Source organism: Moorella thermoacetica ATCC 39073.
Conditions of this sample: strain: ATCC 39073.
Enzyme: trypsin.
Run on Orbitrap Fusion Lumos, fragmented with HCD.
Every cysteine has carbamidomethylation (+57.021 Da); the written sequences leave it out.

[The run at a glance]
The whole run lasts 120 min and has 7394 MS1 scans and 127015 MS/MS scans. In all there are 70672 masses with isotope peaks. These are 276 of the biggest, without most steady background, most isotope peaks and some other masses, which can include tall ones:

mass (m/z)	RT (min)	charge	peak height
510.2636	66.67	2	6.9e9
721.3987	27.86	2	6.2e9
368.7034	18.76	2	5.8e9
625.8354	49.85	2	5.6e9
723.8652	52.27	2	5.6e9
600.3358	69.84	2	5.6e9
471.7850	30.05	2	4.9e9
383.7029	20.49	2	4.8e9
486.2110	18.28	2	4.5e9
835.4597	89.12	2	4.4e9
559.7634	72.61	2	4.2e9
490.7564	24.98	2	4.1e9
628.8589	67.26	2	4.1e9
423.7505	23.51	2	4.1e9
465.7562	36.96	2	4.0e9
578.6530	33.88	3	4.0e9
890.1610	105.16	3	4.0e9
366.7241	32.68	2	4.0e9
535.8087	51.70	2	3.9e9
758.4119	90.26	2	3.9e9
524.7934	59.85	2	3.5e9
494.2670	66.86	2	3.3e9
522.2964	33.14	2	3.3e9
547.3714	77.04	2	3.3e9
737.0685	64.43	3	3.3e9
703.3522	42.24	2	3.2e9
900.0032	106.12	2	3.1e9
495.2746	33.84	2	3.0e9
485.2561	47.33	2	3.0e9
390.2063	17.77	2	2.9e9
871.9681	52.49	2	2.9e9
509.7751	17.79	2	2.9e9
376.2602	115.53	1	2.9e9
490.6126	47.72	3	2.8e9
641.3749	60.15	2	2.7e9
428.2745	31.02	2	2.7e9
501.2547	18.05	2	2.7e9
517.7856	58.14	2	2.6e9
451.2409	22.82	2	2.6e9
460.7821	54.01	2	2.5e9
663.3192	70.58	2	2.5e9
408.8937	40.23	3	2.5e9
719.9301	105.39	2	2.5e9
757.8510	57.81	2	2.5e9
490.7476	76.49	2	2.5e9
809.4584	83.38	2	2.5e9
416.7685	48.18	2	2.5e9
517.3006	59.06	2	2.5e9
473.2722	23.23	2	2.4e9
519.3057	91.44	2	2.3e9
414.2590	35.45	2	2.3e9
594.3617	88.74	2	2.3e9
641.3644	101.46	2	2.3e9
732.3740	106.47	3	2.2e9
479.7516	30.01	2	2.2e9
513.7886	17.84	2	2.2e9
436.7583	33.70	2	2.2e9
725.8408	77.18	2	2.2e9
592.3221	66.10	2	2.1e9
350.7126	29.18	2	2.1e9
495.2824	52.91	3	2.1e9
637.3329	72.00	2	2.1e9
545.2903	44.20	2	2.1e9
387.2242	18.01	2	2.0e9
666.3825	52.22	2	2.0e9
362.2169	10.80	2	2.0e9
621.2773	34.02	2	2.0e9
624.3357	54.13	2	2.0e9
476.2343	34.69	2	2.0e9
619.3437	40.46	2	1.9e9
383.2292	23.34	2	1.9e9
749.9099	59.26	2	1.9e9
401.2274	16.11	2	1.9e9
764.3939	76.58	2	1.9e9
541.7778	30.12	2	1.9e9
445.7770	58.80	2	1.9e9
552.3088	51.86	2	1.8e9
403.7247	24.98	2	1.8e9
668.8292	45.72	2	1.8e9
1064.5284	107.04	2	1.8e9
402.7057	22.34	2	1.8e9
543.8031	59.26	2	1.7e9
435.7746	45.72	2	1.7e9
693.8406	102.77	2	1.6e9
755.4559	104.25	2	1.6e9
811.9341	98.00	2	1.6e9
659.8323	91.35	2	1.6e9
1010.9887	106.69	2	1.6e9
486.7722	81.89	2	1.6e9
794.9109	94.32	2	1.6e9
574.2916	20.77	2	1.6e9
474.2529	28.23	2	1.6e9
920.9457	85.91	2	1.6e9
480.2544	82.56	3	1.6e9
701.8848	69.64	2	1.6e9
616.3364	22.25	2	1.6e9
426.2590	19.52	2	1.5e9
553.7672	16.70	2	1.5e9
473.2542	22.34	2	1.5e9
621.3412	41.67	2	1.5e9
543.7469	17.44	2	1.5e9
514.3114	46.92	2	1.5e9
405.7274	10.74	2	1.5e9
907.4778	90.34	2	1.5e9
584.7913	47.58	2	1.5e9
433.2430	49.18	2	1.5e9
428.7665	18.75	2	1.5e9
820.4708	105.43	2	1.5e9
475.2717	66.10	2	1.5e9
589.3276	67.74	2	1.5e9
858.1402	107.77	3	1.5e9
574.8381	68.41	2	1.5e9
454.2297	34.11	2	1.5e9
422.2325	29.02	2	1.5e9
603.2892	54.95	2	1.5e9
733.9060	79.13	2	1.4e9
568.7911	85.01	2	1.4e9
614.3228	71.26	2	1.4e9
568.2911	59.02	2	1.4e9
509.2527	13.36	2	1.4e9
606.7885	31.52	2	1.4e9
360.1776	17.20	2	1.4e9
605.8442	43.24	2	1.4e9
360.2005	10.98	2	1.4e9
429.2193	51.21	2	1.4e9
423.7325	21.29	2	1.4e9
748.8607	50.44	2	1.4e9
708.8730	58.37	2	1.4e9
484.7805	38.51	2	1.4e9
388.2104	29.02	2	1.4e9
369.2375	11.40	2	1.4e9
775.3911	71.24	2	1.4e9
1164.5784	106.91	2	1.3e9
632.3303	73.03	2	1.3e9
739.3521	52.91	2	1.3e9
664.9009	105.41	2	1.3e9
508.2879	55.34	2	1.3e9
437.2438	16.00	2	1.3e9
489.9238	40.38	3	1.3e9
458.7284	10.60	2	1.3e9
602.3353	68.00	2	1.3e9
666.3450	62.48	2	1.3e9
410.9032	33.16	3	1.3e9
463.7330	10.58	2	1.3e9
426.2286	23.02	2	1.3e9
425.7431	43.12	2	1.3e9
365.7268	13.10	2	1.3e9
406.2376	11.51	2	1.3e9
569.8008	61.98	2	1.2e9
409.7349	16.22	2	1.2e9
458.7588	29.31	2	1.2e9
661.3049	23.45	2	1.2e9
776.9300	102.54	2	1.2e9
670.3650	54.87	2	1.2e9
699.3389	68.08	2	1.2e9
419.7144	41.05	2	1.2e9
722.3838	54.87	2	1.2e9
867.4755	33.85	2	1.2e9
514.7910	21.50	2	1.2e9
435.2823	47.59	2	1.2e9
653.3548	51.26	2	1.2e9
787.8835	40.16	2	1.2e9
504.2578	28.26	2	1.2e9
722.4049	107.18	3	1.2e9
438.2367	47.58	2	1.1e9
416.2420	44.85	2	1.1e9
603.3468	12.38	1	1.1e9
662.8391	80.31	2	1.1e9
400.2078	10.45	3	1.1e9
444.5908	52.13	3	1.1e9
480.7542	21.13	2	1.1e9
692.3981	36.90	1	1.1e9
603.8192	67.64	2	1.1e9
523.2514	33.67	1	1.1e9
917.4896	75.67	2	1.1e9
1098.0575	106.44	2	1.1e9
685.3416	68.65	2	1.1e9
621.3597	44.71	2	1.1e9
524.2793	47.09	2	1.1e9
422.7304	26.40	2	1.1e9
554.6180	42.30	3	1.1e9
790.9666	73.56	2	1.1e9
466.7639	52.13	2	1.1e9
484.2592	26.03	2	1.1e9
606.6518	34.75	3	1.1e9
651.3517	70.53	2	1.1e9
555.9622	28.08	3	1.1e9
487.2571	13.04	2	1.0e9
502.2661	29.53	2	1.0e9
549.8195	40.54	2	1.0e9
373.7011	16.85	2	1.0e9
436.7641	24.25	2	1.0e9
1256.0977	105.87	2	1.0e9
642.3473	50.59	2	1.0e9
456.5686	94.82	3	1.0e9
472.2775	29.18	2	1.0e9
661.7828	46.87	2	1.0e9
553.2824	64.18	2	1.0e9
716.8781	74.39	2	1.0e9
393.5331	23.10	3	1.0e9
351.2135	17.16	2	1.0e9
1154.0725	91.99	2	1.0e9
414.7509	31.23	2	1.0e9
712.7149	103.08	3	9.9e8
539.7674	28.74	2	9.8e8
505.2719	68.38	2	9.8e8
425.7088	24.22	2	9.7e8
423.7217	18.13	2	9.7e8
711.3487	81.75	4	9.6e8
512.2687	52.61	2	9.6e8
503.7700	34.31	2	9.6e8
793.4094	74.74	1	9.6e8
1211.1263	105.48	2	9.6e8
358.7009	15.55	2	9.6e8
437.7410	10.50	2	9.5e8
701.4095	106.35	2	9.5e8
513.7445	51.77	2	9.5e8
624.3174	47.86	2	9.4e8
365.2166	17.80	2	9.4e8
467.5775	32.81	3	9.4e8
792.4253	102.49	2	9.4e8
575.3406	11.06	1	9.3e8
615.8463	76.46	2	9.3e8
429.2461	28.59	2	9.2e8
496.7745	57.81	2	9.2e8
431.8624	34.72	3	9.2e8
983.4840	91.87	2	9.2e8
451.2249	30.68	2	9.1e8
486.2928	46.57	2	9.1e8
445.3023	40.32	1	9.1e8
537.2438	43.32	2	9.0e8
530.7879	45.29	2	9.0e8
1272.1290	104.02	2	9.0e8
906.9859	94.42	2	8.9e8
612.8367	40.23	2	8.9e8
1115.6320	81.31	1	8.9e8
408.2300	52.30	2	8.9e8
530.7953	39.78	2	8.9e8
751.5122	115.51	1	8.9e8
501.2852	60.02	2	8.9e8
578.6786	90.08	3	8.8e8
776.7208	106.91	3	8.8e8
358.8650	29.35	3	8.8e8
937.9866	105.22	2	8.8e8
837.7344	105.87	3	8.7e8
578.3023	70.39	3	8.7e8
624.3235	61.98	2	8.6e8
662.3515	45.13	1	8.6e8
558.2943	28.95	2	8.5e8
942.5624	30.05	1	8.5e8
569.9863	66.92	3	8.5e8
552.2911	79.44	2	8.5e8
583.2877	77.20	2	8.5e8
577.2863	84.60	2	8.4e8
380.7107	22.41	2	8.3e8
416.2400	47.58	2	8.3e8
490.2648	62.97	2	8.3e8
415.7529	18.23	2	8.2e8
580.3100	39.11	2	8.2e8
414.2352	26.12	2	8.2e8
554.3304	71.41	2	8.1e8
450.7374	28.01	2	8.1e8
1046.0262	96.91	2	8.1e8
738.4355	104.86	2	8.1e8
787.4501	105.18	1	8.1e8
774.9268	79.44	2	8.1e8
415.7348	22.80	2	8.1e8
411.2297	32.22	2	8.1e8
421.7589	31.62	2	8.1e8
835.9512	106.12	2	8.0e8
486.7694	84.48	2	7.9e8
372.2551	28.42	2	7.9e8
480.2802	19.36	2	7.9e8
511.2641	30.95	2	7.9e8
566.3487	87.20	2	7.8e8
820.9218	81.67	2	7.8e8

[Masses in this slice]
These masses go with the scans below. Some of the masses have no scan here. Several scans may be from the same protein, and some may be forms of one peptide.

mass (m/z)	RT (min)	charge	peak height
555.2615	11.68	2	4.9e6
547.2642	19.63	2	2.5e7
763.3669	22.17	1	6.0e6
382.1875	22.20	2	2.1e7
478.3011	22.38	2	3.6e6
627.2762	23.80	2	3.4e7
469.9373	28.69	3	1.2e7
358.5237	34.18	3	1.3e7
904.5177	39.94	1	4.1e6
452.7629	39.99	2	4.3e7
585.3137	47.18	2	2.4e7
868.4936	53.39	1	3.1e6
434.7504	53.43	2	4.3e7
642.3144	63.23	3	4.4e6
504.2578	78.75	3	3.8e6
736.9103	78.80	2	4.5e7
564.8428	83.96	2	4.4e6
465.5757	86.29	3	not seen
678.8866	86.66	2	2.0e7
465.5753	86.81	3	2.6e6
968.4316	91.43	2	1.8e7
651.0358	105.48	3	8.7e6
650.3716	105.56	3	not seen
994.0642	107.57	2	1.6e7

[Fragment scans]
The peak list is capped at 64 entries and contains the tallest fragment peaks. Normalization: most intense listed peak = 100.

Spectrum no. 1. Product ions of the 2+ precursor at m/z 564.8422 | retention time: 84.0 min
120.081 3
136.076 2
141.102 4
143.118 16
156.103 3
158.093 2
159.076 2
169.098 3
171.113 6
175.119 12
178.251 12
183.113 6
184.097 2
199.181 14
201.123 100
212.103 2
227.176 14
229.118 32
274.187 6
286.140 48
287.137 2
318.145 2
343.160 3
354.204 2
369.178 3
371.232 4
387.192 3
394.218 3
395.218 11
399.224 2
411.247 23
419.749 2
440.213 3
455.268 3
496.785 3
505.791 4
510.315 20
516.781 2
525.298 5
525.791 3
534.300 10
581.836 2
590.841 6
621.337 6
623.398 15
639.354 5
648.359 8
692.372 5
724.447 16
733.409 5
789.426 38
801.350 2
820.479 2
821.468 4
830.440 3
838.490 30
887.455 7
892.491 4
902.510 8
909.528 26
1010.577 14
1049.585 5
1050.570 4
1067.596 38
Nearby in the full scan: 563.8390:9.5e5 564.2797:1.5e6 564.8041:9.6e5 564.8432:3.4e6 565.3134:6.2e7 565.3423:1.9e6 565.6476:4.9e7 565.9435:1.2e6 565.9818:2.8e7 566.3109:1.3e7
Sequence: LIIPAFAVER (confidence 99%)
Ion assignments: 120.081: Imm-F | 158.093: y1-NH3 | 175.119: y1 | 199.181: a2 | 227.176: b2 | 287.137: y2-NH3 | 395.218: y7++ | 621.337: y5 | 692.372: y6 | 789.426: y7 | 902.510: y8

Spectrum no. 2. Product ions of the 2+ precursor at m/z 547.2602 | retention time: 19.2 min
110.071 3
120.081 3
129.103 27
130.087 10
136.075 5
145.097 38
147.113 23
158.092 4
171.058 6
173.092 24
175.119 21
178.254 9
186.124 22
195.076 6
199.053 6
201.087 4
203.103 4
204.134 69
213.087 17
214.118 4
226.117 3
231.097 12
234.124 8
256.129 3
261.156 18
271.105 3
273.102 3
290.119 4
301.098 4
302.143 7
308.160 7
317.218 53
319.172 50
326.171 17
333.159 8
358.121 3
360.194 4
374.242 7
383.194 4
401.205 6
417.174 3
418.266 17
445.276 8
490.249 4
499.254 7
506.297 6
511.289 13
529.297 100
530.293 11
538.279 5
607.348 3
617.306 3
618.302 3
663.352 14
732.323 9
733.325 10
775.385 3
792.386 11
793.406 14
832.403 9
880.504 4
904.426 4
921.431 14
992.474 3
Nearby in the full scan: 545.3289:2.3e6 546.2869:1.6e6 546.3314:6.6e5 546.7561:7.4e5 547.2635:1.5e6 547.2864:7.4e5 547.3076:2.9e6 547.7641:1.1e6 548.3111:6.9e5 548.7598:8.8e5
Sequence: TAEESMAINK (confidence 90%)
Ion assignments: 129.103: y1-H2O | 130.087: y1-NH3 | 145.097: a2 | 147.113: y1 | 173.092: b2 | 261.156: y2 | 290.119: internal-SMA | 374.242: y3 | 445.276: y4 | 663.352: y6 | 792.386: y7 | 921.431: y8 | 992.474: y9

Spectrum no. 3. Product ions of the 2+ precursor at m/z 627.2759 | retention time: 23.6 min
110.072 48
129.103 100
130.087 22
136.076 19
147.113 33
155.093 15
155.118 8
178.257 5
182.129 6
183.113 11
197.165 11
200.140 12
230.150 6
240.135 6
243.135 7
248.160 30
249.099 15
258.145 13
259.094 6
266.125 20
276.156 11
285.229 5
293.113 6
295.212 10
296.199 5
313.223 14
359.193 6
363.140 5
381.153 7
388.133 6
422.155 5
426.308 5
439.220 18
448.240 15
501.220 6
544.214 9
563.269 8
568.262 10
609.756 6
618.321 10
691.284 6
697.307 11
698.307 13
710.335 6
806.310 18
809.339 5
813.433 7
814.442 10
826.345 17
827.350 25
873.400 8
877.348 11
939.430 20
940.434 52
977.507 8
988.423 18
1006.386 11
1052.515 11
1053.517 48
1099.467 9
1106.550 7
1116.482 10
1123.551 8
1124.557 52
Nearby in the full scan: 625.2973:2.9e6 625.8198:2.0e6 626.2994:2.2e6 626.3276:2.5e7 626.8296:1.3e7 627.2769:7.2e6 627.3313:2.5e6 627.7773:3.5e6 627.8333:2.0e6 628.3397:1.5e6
Sequence: HQDYFDAETK (confidence 99%)
Ion assignments: 110.072: Imm-H | 129.103: y1-H2O | 130.087: y1-NH3 | 136.076: Imm-Y | 147.113: y1 | 230.150: y2-H2O | 248.160: y2 | 249.099: b2-NH3 | 266.125: b2 | 359.193: y3-H2O | 363.140: b3-H2O | 381.153: b3 | 448.240: y4 | 544.214: b4 | 563.269: y5 | 691.284: b5 | 710.335: y6 | 806.310: b6 | 873.400: y7 | 877.348: b7 | 988.423: y8 | 1006.386: b8 | 1099.467: y9-NH3 | 1116.482: y9
Probably co-isolated: KAILEEEYEK (2+, m/z 626.33): 200.140: b2 | 276.156: y2 | 313.223: b3 | 426.308: b4 | 439.220: y3 | 568.262: y4 | 697.307: y5 | 813.433: b7 | 826.345: y6 | 939.430: y7 | 1052.515: y8 | 1123.551: y9

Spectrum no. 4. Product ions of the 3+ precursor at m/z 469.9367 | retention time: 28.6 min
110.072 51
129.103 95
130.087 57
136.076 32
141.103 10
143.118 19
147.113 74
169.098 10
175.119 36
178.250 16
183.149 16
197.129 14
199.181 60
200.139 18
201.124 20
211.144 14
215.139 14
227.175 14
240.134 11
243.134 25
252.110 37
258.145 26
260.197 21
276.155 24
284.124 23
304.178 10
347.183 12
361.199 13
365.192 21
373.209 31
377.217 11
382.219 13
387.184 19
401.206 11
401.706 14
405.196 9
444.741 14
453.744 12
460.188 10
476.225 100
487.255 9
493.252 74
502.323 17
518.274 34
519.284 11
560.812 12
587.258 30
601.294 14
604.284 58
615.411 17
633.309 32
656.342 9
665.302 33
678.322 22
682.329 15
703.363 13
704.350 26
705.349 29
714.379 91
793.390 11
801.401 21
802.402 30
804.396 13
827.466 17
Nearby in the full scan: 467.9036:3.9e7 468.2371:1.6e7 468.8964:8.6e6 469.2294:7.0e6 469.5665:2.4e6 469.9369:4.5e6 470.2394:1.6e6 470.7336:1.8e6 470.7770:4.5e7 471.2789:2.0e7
Sequence: HNIQGDKIELLK (confidence 99%)
Ion assignments: 110.072: Imm-H | 129.103: y1-H2O | 130.087: y1-NH3 | 147.113: y1 | 252.110: b2 | 260.197: y2 | 347.183: b3-H2O | 365.192: b3 | 444.741: b8-H2O++ | 453.744: b8++ | 476.225: b4-NH3 | 493.252: b4 | 502.323: y4 | 615.411: y5 | 665.302: b6 | 793.390: b7
Probably co-isolated: LILNNPEK (2+, m/z 470.78): 227.175: b2 | 276.155: y2 | 373.209: y3 | 487.255: y4 | 601.294: y5 | 714.379: y6 | 827.466: y7

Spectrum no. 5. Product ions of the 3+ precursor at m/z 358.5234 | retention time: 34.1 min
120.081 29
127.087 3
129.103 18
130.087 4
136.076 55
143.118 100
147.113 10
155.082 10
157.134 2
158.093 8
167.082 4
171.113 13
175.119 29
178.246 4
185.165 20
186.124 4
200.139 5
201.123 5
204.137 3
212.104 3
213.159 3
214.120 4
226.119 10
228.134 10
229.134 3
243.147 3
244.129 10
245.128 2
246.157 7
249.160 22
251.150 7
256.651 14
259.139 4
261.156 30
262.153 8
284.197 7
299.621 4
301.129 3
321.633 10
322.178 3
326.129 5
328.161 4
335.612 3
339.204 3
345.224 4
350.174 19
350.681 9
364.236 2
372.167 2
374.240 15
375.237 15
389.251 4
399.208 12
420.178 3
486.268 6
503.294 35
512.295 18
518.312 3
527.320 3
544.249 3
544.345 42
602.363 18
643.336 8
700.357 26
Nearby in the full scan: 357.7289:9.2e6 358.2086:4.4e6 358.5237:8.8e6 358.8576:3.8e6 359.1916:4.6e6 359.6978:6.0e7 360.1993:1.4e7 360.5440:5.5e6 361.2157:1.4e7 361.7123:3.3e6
Sequence: YLPGMHLSR (confidence 99%)
Ion assignments: 136.076: Imm-Y | 158.093: y1-NH3 | 175.119: y1 | 245.128: y2-NH3 | 249.160: a2 | 256.651: y4++ | 262.153: y2 | 326.129: internal-GMH | 350.174: b6++ | 350.681: y6++ | 375.237: y3 | 399.208: y7++ | 512.295: y4 | 643.336: y5 | 700.357: y6

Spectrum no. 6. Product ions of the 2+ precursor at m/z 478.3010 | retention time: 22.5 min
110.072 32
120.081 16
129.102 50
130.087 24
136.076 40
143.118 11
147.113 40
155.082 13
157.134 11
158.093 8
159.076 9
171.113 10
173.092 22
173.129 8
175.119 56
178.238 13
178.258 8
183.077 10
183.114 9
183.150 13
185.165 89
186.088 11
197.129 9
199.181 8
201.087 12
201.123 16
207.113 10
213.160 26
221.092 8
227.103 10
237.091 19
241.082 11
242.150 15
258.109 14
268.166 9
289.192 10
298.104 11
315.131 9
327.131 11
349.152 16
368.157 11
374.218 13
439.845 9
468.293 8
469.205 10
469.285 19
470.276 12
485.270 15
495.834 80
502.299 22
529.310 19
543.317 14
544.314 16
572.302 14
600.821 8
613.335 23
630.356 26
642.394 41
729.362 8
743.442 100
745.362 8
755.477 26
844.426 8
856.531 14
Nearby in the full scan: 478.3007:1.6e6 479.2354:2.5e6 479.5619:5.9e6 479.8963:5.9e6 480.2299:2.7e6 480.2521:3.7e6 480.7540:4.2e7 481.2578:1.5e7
Sequence: VILQQGAVK (confidence 99%)
Ion assignments: 129.102: y1-H2O | 130.087: y1-NH3 | 147.113: y1 | 185.165: a2 | 213.160: b2 | 485.270: y5-NH3 | 502.299: y5 | 613.335: y6-NH3 | 630.356: y6 | 743.442: y7 | 856.531: y8

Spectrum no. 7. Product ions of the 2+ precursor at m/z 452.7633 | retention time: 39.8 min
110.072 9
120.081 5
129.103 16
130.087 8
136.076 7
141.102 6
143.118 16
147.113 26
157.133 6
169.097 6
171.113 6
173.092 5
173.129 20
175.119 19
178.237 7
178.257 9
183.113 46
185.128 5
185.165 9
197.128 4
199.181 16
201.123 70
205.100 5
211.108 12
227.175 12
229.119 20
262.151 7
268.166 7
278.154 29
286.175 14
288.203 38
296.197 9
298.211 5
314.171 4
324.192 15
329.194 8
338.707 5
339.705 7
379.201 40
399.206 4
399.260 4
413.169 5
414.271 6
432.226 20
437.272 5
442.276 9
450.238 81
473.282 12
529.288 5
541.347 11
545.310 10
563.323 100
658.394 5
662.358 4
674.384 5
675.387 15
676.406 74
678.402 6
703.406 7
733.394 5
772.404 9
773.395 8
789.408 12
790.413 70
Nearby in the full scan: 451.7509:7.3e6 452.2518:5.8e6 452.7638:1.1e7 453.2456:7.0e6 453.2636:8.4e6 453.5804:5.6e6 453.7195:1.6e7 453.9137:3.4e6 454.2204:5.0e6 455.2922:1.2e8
Sequence: EVILATMK (confidence 99%)
Ion assignments: 129.103: y1-H2O | 130.087: y1-NH3 | 147.113: y1 | 157.133: internal-LA-CO | 173.092: internal-AT | 185.128: internal-LA | 199.181: internal-IL-CO | 201.123: a2 | 211.108: b2-H2O | 227.175: internal-IL | 229.119: b2 | 268.166: internal-LAT-H2O | 278.154: y2 | 286.175: internal-LAT | 298.211: internal-ILA | 324.192: b3-H2O | 338.707: y6++ | 379.201: y3 | 399.260: internal-ILAT | 432.226: y4-H2O | 437.272: b4-H2O | 450.238: y4 | 545.310: y5-H2O | 563.323: y5 | 658.394: y6-H2O | 676.406: y6

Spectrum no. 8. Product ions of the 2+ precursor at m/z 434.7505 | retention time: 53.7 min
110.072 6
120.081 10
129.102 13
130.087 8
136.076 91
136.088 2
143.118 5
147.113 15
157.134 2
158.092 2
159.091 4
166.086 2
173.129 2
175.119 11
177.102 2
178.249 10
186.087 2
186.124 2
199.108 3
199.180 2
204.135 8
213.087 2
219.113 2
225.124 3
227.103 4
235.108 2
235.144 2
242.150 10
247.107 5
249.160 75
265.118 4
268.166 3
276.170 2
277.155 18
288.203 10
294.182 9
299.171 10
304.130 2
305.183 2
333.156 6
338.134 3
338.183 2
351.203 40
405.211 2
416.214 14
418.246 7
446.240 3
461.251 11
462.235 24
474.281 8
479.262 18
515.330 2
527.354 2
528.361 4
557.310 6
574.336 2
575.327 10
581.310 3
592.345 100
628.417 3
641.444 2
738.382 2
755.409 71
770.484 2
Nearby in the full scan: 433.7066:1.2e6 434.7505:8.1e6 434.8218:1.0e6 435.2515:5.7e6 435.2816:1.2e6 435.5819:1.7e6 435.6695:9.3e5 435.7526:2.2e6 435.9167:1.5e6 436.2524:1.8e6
Sequence: LYLQGFK (confidence 99%)
Ion assignments: 120.081: Imm-F | 129.102: y1-H2O | 130.087: y1-NH3 | 136.076: Imm-Y | 147.113: y1 | 158.092: internal-QG-CO | 186.087: internal-QG | 242.150: internal-LQ | 249.160: a2 | 276.170: y2-H2O | 277.155: b2 | 294.182: y2 | 299.171: internal-LQG | 333.156: internal-QGF | 351.203: y3 | 405.211: internal-YLQ | 446.240: internal-LQGF | 461.251: y4-H2O | 462.235: y4-NH3 | 479.262: y4 | 557.310: b5-H2O | 592.345: y5 | 738.382: y6-NH3 | 755.409: y6

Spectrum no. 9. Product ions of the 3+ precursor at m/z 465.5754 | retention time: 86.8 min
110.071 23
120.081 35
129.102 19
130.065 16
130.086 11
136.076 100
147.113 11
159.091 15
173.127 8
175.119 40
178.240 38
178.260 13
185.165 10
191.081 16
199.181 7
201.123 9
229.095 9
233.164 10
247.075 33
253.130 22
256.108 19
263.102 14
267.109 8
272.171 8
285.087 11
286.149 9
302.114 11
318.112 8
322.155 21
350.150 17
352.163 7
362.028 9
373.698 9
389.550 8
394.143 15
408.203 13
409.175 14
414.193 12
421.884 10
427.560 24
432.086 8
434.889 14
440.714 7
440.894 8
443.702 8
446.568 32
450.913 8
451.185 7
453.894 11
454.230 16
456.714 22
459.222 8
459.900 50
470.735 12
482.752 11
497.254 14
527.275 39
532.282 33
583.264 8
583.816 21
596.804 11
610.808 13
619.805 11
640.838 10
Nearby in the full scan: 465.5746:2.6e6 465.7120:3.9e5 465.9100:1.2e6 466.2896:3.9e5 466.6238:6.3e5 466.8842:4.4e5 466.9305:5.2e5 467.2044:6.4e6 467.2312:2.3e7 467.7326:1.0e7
Sequence: GGNLIIPAFAVER + a calcium ion in place of two protons (+37.947 Da) (site open) (confidence 90%)
Ion assignments: 120.081: Imm-F | 175.119: y1 | 229.095: b3 | 389.550: y10+++ | 414.193: y7++ | 427.560: y11+++ | 446.568: y12+++ | 459.900: precursor-NH3+++ | 470.735: y8++ | 527.275: y9++ | 583.816: y10++ | 640.838: y11++

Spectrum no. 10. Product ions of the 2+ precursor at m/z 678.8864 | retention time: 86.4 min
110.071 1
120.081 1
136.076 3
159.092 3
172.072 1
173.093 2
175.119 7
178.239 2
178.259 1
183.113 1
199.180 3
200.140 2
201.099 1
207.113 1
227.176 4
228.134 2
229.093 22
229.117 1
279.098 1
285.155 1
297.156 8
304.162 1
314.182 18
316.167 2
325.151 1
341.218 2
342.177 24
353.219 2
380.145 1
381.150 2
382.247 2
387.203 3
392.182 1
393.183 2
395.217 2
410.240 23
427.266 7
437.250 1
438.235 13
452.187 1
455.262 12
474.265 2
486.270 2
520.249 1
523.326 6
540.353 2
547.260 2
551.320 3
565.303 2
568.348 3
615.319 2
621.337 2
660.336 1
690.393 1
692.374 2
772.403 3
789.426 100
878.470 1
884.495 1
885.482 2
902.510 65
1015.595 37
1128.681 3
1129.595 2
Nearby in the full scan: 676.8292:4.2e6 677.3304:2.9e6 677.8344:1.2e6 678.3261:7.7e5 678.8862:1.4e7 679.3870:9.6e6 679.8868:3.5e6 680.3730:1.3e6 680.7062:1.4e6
Compared with scan 9, this peptide measures about 37.95 Da lighter. Recurring here: that scan's b3 and y1. Moved by the same mass, divided by the ion's charge: scan 9's y7++ to 395.217.
Sequence: GGNLIIPAFAVER (confidence 99%)
Ion assignments: 120.081: Imm-F | 172.072: internal-GN | 175.119: y1 | 199.180: internal-LI-CO | 200.140: internal-NL-CO | 201.099: a3 | 227.176: internal-LI | 228.134: internal-NL | 229.093: b3 | 229.117: internal-VE | 285.155: internal-GNL | 304.162: y2 | 314.182: a4 | 316.167: internal-PAF | 325.151: b4-NH3 | 341.218: internal-NLI | 342.177: b4 | 387.203: internal-PAFA | 395.217: y7++ | 427.266: a5 | 437.250: b5-H2O | 438.235: b5-NH3 | 455.262: b5 | 474.265: y4 | 486.270: internal-PAFAV | 540.353: a6 | 551.320: b6-NH3 | 568.348: b6 | 621.337: y5 | 692.374: y6 | 772.403: y7-NH3 | 789.426: y7 | 884.495: y8-H2O | 885.482: y8-NH3 | 902.510: y8 | 1015.595: y9 | 1128.681: y10

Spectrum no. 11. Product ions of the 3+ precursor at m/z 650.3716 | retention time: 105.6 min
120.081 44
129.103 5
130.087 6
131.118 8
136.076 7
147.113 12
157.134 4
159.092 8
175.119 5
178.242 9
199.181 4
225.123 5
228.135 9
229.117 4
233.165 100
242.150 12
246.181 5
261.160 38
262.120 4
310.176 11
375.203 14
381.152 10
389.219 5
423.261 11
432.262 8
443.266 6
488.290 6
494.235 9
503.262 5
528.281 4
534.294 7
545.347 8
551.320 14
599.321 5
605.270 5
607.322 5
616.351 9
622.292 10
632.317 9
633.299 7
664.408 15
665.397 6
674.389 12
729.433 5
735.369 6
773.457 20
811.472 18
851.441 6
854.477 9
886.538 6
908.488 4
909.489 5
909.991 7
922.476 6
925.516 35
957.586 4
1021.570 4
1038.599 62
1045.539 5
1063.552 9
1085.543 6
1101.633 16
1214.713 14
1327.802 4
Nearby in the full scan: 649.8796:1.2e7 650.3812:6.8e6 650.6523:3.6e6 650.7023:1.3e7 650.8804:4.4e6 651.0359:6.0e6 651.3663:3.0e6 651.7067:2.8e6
Sequence: LQDAGHILGSAIVELWVK (confidence 90%)
Ion assignments: 129.103: y1-H2O | 130.087: y1-NH3 | 147.113: y1 | 159.092: Imm-W | 225.123: b2-NH3 | 242.150: b2 | 246.181: y2 | 381.152: internal-DAGH | 432.262: y3 | 528.281: internal-VELW | 545.347: y4 | 551.320: y10++ | 605.270: b6-NH3 | 622.292: b6 | 664.408: y12++ | 674.389: y5 | 773.457: y6 | 854.477: y16++ | 886.538: y7 | 909.991: y17-NH3++ | 957.586: y8 | 1045.539: b11-H2O | 1063.552: b11 | 1101.633: y10 | 1214.713: y11 | 1327.802: y12
Probably co-isolated: FILNFIQLYK (2+, m/z 649.88): 261.160: b2 | 310.176: y2 | 423.261: y3 | 488.290: b4 | 811.472: y6 | 925.516: y7 | 1038.599: y8

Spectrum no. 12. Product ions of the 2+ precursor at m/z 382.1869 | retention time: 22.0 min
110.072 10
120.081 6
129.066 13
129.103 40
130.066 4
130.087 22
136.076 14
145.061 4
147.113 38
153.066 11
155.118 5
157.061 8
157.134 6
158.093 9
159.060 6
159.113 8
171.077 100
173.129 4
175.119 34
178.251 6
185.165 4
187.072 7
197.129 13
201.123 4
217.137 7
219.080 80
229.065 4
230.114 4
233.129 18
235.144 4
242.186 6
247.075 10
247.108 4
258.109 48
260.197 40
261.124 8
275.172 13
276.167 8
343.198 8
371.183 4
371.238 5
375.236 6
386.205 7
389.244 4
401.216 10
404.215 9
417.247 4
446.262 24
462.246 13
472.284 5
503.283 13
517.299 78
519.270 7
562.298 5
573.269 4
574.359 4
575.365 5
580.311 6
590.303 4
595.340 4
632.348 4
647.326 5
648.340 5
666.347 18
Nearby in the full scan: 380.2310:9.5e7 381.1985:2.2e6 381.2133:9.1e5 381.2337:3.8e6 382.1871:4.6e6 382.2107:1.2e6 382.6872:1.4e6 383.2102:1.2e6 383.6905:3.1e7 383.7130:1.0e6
Sequence: DMAGEIK (confidence 99%)
Ion assignments: 129.103: y1-H2O | 130.087: y1-NH3 | 147.113: y1 | 219.080: a2 | 229.065: b2-H2O | 242.186: y2-H2O | 247.075: b2 | 258.109: internal-AGE | 260.197: y2 | 389.244: y3 | 446.262: y4 | 517.299: y5 | 648.340: y6

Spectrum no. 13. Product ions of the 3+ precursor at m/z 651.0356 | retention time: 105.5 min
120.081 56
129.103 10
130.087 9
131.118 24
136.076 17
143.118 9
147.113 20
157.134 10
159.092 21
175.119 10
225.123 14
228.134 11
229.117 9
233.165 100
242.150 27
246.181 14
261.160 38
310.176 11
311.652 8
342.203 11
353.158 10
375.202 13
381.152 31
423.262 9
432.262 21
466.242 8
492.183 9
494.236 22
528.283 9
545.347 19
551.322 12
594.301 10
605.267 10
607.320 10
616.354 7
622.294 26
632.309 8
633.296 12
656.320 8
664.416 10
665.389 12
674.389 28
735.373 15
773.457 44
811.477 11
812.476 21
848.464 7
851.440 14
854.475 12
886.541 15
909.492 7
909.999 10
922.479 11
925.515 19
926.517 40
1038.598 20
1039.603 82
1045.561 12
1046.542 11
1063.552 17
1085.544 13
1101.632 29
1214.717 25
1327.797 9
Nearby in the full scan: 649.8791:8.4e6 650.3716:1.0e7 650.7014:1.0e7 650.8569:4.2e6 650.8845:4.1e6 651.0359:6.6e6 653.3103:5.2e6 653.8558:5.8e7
Sequence: LQDAGHILGSAIVELWVK with an M+2 precursor (confidence 99%)
Ion assignments: 129.103: y1-H2O | 130.087: y1-NH3 | 147.113: y1 | 159.092: Imm-W | 225.123: b2-NH3 | 242.150: b2 | 246.181: y2 | 311.652: b6++ | 342.203: internal-IVE | 381.152: internal-DAGH | 432.262: y3 | 528.283: internal-VELW | 545.347: y4 | 551.322: y10++ | 594.301: a6 | 605.267: b6-NH3 | 622.294: b6 | 674.389: y5 | 735.373: b7 | 773.457: y6 | 848.464: b8 | 854.475: y16++ | 886.541: y7 | 909.492: y17-H2O++ | 909.999: y17-NH3++ | 1063.552: b11 | 1101.632: y10 | 1214.717: y11 | 1327.797: y12

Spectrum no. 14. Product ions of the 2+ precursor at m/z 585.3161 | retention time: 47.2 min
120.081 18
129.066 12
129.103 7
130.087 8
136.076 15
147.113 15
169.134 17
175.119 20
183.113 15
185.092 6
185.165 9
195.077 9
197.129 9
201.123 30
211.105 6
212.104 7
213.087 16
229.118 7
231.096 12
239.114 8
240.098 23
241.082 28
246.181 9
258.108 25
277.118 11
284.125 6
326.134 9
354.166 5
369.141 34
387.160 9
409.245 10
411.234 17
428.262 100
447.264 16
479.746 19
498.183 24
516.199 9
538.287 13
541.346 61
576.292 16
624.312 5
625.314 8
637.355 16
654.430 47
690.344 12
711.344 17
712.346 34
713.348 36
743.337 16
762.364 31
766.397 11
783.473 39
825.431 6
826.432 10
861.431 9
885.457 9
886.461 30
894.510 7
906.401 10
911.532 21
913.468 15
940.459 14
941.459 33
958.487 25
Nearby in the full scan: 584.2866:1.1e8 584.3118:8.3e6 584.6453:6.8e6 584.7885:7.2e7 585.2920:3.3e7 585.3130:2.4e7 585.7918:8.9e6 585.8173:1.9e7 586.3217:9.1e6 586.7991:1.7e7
Sequence: EEQEILPGVR (confidence 90%)
Ion assignments: 175.119: y1 | 231.096: a2 | 241.082: b2-H2O | 369.141: b3-H2O | 411.234: y4-NH3 | 428.262: y4 | 447.264: y8-H2O++ | 498.183: b4-H2O | 516.199: b4 | 541.346: y5 | 654.430: y6 | 783.473: y7 | 894.510: y8-NH3 | 911.532: y8

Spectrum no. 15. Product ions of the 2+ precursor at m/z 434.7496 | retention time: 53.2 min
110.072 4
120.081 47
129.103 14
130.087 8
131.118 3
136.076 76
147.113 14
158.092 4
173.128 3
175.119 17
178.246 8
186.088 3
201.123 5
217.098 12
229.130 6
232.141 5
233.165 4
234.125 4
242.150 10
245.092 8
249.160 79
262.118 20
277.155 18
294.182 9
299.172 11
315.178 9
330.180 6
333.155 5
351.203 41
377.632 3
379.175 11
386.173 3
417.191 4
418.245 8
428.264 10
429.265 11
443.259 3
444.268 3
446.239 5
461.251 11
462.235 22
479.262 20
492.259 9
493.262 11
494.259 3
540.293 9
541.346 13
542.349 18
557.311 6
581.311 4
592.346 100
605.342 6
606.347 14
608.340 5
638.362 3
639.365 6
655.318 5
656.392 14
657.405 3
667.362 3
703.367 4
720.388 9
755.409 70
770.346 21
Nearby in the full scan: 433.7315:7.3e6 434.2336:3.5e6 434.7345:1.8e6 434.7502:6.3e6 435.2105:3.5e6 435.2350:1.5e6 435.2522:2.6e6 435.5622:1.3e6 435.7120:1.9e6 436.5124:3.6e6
Same precursor as scan 8. Shared peaks include scan 8's b2, y1, y2, y3, y4, y5 and y6.
Sequence: LYLQGFK (confidence 99%)
Ion assignments: 120.081: Imm-F | 129.103: y1-H2O | 130.087: y1-NH3 | 136.076: Imm-Y | 147.113: y1 | 158.092: internal-QG-CO | 186.088: internal-QG | 242.150: internal-LQ | 249.160: a2 | 277.155: b2 | 294.182: y2 | 299.172: internal-LQG | 333.155: internal-QGF | 351.203: y3 | 446.239: internal-LQGF | 461.251: y4-H2O | 462.235: y4-NH3 | 479.262: y4 | 557.311: b5-H2O | 592.346: y5 | 755.409: y6

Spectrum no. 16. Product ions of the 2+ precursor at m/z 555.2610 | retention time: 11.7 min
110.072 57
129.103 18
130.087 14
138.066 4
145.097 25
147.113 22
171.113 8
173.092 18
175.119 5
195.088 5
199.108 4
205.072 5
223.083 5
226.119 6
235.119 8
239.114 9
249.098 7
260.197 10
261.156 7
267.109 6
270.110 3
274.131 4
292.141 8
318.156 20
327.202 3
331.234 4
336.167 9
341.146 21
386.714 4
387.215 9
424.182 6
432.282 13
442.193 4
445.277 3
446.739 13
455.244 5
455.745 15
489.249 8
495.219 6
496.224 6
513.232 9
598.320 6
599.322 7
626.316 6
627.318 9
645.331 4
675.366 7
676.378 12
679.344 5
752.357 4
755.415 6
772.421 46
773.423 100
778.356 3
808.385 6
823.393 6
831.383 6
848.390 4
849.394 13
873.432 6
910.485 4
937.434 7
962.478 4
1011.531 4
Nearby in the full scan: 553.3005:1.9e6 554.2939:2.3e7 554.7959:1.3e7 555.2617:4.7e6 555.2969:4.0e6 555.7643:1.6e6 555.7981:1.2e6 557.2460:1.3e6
Against scan 2, this peptide measures about 16.00 Da heavier. Recurring here: that scan's b2, y1, y2 and y4. Moved by the same mass: that scan's y6 to 679.344, y7 to 808.385, y8 to 937.434.
Sequence: TAEESM[Oxidation]AINK (confidence 99%)
Ion assignments: 129.103: y1-H2O | 130.087: y1-NH3 | 145.097: a2 | 147.113: y1 | 173.092: b2 | 261.156: y2 | 445.277: y4 | 496.224: y9-NH3++ | 679.344: y6 | 808.385: y7 | 873.432: y8-CH4SO | 937.434: y8

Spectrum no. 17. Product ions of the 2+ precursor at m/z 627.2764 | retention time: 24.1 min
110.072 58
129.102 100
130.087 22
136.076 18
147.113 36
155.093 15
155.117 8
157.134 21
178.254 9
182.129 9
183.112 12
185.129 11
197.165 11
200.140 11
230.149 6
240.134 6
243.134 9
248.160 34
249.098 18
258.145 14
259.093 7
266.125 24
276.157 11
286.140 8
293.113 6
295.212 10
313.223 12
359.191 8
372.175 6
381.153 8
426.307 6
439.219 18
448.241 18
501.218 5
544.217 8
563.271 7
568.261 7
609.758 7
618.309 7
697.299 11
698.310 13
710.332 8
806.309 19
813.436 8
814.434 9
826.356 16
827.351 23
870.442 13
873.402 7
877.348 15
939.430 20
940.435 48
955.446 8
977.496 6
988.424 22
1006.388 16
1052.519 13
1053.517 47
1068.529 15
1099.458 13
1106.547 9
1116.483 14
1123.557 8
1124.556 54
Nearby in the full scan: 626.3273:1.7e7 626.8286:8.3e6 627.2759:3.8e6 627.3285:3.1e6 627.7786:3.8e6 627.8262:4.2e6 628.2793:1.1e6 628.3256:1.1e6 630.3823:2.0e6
Same precursor as scan 3 and at about the same time. The peaks in common include that scan's y1, y2, y4, y5, y6, y7, y8 and y9.
Sequence: HQDYFDAETK (confidence 99%)
Ion assignments: 110.072: Imm-H | 129.102: y1-H2O | 130.087: y1-NH3 | 136.076: Imm-Y | 147.113: y1 | 230.149: y2-H2O | 248.160: y2 | 249.098: b2-NH3 | 266.125: b2 | 359.191: y3-H2O | 381.153: b3 | 448.241: y4 | 544.217: b4 | 563.271: y5 | 710.332: y6 | 806.309: b6 | 873.402: y7 | 877.348: b7 | 988.424: y8 | 1006.388: b8 | 1099.458: y9-NH3 | 1116.483: y9
Probably co-isolated: KAILEEEYEK (2+, m/z 626.33): 200.140: b2 | 276.157: y2 | 313.223: b3 | 426.307: b4 | 439.219: y3 | 568.261: y4 | 697.299: y5 | 813.436: b7 | 939.430: y7 | 1052.519: y8 | 1123.557: y9

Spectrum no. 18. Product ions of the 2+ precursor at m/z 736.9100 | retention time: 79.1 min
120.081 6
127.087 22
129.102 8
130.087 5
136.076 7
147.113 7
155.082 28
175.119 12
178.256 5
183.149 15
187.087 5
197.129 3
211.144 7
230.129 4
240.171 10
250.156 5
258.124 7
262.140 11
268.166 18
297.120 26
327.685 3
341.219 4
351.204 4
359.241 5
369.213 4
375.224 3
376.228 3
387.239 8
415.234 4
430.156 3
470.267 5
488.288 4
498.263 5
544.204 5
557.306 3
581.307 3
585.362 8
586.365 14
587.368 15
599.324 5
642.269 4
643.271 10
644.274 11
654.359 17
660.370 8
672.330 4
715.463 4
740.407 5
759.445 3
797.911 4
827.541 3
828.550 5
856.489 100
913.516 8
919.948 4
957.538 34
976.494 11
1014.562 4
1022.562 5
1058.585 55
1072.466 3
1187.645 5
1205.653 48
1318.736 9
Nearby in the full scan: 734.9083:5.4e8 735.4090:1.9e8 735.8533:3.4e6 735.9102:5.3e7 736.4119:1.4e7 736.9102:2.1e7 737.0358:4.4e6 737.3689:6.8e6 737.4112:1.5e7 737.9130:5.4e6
Sequence: GPIFTTPVTAELAR (confidence 99%)
Ion assignments: 120.081: Imm-F | 127.087: a2 | 155.082: b2 | 175.119: y1 | 183.149: internal-PI-CO | 197.129: internal-PV | 211.144: internal-PI | 240.171: a3 | 250.156: b3-H2O | 268.166: b3 | 359.241: y3 | 369.213: internal-PVTA | 387.239: a4 | 415.234: b4 | 488.288: y4 | 599.324: b6-H2O | 660.370: y6 | 856.489: y8 | 957.538: y9 | 1058.585: y10 | 1187.645: y11-H2O | 1205.653: y11 | 1318.736: y12

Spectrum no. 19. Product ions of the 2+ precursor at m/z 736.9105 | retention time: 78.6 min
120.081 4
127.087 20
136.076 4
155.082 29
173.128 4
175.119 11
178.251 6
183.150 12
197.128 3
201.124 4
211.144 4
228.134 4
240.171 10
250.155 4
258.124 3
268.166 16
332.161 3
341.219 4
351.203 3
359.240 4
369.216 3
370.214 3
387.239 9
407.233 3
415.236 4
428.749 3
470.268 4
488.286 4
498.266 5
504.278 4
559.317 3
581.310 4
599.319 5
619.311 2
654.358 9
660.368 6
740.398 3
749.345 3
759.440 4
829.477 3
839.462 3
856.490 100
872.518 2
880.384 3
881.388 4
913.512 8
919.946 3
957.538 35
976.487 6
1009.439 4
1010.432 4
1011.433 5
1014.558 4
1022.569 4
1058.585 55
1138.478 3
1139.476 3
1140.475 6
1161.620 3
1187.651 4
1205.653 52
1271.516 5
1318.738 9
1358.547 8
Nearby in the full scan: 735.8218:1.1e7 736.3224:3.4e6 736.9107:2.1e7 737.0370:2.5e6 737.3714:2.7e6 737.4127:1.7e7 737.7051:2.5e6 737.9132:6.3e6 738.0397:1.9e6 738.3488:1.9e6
The same precursor as scan 18 and at about the same time. The peaks in common include scan 18's y3, y4, y6, y8, y9, y10, y11 and y12.
Sequence: GPIFTTPVTAELAR (confidence 99%)
Ion assignments: 120.081: Imm-F | 127.087: a2 | 155.082: b2 | 173.128: internal-VT-CO | 175.119: y1 | 183.150: internal-PI-CO | 197.128: internal-PV | 201.124: internal-VT | 211.144: internal-PI | 240.171: a3 | 250.155: b3-H2O | 268.166: b3 | 359.240: y3 | 369.216: internal-PVTA | 387.239: a4 | 415.236: b4 | 428.749: y8++ | 488.286: y4 | 559.317: y5 | 599.319: b6-H2O | 660.368: y6 | 759.440: y7 | 839.462: y8-NH3 | 856.490: y8 | 957.538: y9 | 1058.585: y10 | 1187.651: y11-H2O | 1205.653: y11 | 1318.738: y12

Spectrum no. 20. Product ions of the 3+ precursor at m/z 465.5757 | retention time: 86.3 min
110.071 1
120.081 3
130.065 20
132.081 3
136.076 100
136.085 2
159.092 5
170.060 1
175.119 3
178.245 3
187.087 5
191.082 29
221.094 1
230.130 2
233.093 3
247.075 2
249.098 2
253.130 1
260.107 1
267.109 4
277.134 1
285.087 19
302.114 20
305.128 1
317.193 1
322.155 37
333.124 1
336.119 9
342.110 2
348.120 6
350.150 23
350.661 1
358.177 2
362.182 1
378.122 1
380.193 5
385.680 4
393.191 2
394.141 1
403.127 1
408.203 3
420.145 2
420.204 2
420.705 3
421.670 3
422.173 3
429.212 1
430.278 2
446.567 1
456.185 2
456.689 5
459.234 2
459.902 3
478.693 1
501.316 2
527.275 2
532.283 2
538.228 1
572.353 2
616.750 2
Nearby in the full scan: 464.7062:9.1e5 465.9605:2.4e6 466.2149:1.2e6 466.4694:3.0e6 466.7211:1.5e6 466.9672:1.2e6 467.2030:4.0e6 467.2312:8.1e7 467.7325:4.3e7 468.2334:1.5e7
Sequence: unidentified

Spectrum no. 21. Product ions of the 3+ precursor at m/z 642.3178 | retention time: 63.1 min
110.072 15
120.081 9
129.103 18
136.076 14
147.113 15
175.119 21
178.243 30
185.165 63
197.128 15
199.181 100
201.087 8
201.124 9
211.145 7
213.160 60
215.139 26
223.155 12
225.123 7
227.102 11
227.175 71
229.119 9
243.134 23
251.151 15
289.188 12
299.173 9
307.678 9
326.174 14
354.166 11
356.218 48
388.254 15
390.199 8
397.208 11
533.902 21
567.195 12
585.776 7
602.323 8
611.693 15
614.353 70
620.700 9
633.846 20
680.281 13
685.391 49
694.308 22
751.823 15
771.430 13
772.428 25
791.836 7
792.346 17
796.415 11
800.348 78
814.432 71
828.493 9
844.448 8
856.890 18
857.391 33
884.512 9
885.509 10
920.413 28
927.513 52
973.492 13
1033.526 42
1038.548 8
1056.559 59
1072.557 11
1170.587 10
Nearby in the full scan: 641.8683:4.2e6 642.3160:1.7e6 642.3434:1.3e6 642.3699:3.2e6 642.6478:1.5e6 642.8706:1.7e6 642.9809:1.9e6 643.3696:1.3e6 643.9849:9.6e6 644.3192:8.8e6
Sequence: VLLPDCGHIQEMEVER (confidence 90%)
Ion assignments: 110.072: Imm-H | 175.119: y1 | 185.165: a2 | 213.160: b2 | 326.174: internal-LPD | 533.902: y13+++ | 567.195: internal-PDCGH | 680.281: internal-PDCGHI | 694.308: y11++ | 751.823: y12++ | 791.836: y13-NH3++ | 800.348: y13++ | 856.890: y14++ | 857.391: y14++ isotope | 920.413: y7
Probably co-isolated: LLEIEAPEVAAK (2+, m/z 641.87): 147.113: y1 | 227.175: b2 | 289.188: y3 | 356.218: b3 | 388.254: y4 | 614.353: y6 | 685.391: y7 | 814.432: y8 | 927.513: y9 | 1056.559: y10

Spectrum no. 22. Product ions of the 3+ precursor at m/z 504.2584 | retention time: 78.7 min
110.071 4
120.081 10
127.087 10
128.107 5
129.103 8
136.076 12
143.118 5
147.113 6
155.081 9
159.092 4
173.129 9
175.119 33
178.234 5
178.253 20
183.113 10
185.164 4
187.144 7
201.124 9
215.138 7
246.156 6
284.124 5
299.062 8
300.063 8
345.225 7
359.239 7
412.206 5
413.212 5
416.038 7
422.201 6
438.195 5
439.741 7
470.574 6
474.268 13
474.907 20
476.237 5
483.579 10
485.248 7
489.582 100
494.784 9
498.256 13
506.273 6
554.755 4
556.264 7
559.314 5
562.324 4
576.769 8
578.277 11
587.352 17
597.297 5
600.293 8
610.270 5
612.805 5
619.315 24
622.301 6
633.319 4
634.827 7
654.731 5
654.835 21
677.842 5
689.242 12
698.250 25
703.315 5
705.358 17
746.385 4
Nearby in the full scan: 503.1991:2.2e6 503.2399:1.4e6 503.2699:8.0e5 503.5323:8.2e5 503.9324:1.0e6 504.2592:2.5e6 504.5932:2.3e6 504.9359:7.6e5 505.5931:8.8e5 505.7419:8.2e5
Sequence: GPIFTTPVTAELAR + a potassium ion in place of a proton (+37.956 Da) (site open) (confidence 40%)
Ion assignments: 120.081: Imm-F | 127.087: a2 | 155.081: b2 | 175.119: y1 | 246.156: y2 | 359.239: y3 | 622.301: y11++

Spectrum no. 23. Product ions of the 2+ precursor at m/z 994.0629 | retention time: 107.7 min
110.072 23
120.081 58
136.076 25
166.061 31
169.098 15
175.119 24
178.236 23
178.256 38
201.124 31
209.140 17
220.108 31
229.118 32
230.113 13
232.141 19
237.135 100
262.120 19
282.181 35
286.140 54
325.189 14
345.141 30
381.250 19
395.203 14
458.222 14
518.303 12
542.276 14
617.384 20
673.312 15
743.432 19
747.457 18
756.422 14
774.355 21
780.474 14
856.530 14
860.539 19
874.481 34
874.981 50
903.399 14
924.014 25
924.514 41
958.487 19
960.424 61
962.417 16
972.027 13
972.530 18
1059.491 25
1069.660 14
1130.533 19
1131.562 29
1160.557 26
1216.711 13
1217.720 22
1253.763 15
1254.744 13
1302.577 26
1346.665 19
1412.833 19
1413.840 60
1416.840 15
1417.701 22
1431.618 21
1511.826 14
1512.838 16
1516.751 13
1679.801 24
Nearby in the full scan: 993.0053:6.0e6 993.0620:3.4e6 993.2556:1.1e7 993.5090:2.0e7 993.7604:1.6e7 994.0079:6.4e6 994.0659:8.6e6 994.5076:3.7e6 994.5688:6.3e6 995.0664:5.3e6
Sequence: TQDLLYALNVILQQGAVK (confidence 90%)
Ion assignments: 136.076: Imm-Y | 230.113: b2 | 345.141: b3 | 458.222: b4 | 743.432: y7 | 856.530: y8 | 1253.763: y12 | 1416.840: y13
Probably co-isolated: DLGLMAMSYGYVYVASVAMGASHSQLMK (3+, m/z 994.14): 229.118: b2 | 286.140: b3 | 1160.557: y11 | 1346.665: y13 | 1417.701: y14

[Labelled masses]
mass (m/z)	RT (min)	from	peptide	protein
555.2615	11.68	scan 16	TAEESM[Oxidation]AINK	RNA-metabolising metallo-beta-lactamase (Q2RJ88)
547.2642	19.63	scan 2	TAEESMAINK	RNA-metabolising metallo-beta-lactamase (Q2RJ88)
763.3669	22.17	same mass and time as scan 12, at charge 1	DMAGEIK	RNA-metabolising metallo-beta-lactamase (Q2RJ88)
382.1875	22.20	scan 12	DMAGEIK	RNA-metabolising metallo-beta-lactamase (Q2RJ88)
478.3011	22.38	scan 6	VILQQGAVK	RNA-metabolising metallo-beta-lactamase (Q2RJ88)
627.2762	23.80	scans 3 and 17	HQDYFDAETK	RNA-metabolising metallo-beta-lactamase (Q2RJ88)
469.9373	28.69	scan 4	HNIQGDKIELLK	RNA-metabolising metallo-beta-lactamase (Q2RJ88)
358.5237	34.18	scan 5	YLPGMHLSR	RNA-metabolising metallo-beta-lactamase (Q2RJ88)
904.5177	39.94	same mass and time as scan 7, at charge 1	EVILATMK	RNA-metabolising metallo-beta-lactamase (Q2RJ88)
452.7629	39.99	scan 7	EVILATMK	RNA-metabolising metallo-beta-lactamase (Q2RJ88)
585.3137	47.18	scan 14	EEQEILPGVR	RNA-metabolising metallo-beta-lactamase (Q2RJ88)
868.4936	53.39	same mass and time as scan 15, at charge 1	LYLQGFK	RNA-metabolising metallo-beta-lactamase (Q2RJ88)
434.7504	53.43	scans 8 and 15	LYLQGFK	RNA-metabolising metallo-beta-lactamase (Q2RJ88)
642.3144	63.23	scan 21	VLLPDCGHIQEMEVER	RNA-metabolising metallo-beta-lactamase (Q2RJ88)
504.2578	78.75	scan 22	GPIFTTPVTAELAR, carrying a potassium ion in place of a proton (+37.956 Da) at an undetermined site (only a guess)	RNA-metabolising metallo-beta-lactamase (Q2RJ88), if the peptide is right
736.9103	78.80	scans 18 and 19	GPIFTTPVTAELAR	RNA-metabolising metallo-beta-lactamase (Q2RJ88)
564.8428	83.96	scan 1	LIIPAFAVER	RNA-metabolising metallo-beta-lactamase (Q2RJ88)
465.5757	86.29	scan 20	no label	-
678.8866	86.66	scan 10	GGNLIIPAFAVER	RNA-metabolising metallo-beta-lactamase (Q2RJ88)
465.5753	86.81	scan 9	GGNLIIPAFAVER, carrying a calcium ion in place of two protons (+37.947 Da) at an undetermined site	RNA-metabolising metallo-beta-lactamase (Q2RJ88)
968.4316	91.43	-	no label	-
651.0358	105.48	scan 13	LQDAGHILGSAIVELWVK with an M+2 precursor	RNA-metabolising metallo-beta-lactamase (Q2RJ88)
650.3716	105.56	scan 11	LQDAGHILGSAIVELWVK	RNA-metabolising metallo-beta-lactamase (Q2RJ88)
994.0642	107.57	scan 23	TQDLLYALNVILQQGAVK	RNA-metabolising metallo-beta-lactamase (Q2RJ88)

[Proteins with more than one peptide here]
- Scans 1, 2, 3, 4, 5, 6, 7, 8, 9, 10, 11, 12, 13, 14, 15, 16, 17, 18, 19, 21 and 23: 15 peptides of RNA-metabolising metallo-beta-lactamase (Moth_1187, Q2RJ88). These scans cover residues 74-110, 146-155, 158-182, 220-239, 241-271, 292-301 and 313-331 of its 536 residues. Scan 22 may belong here too.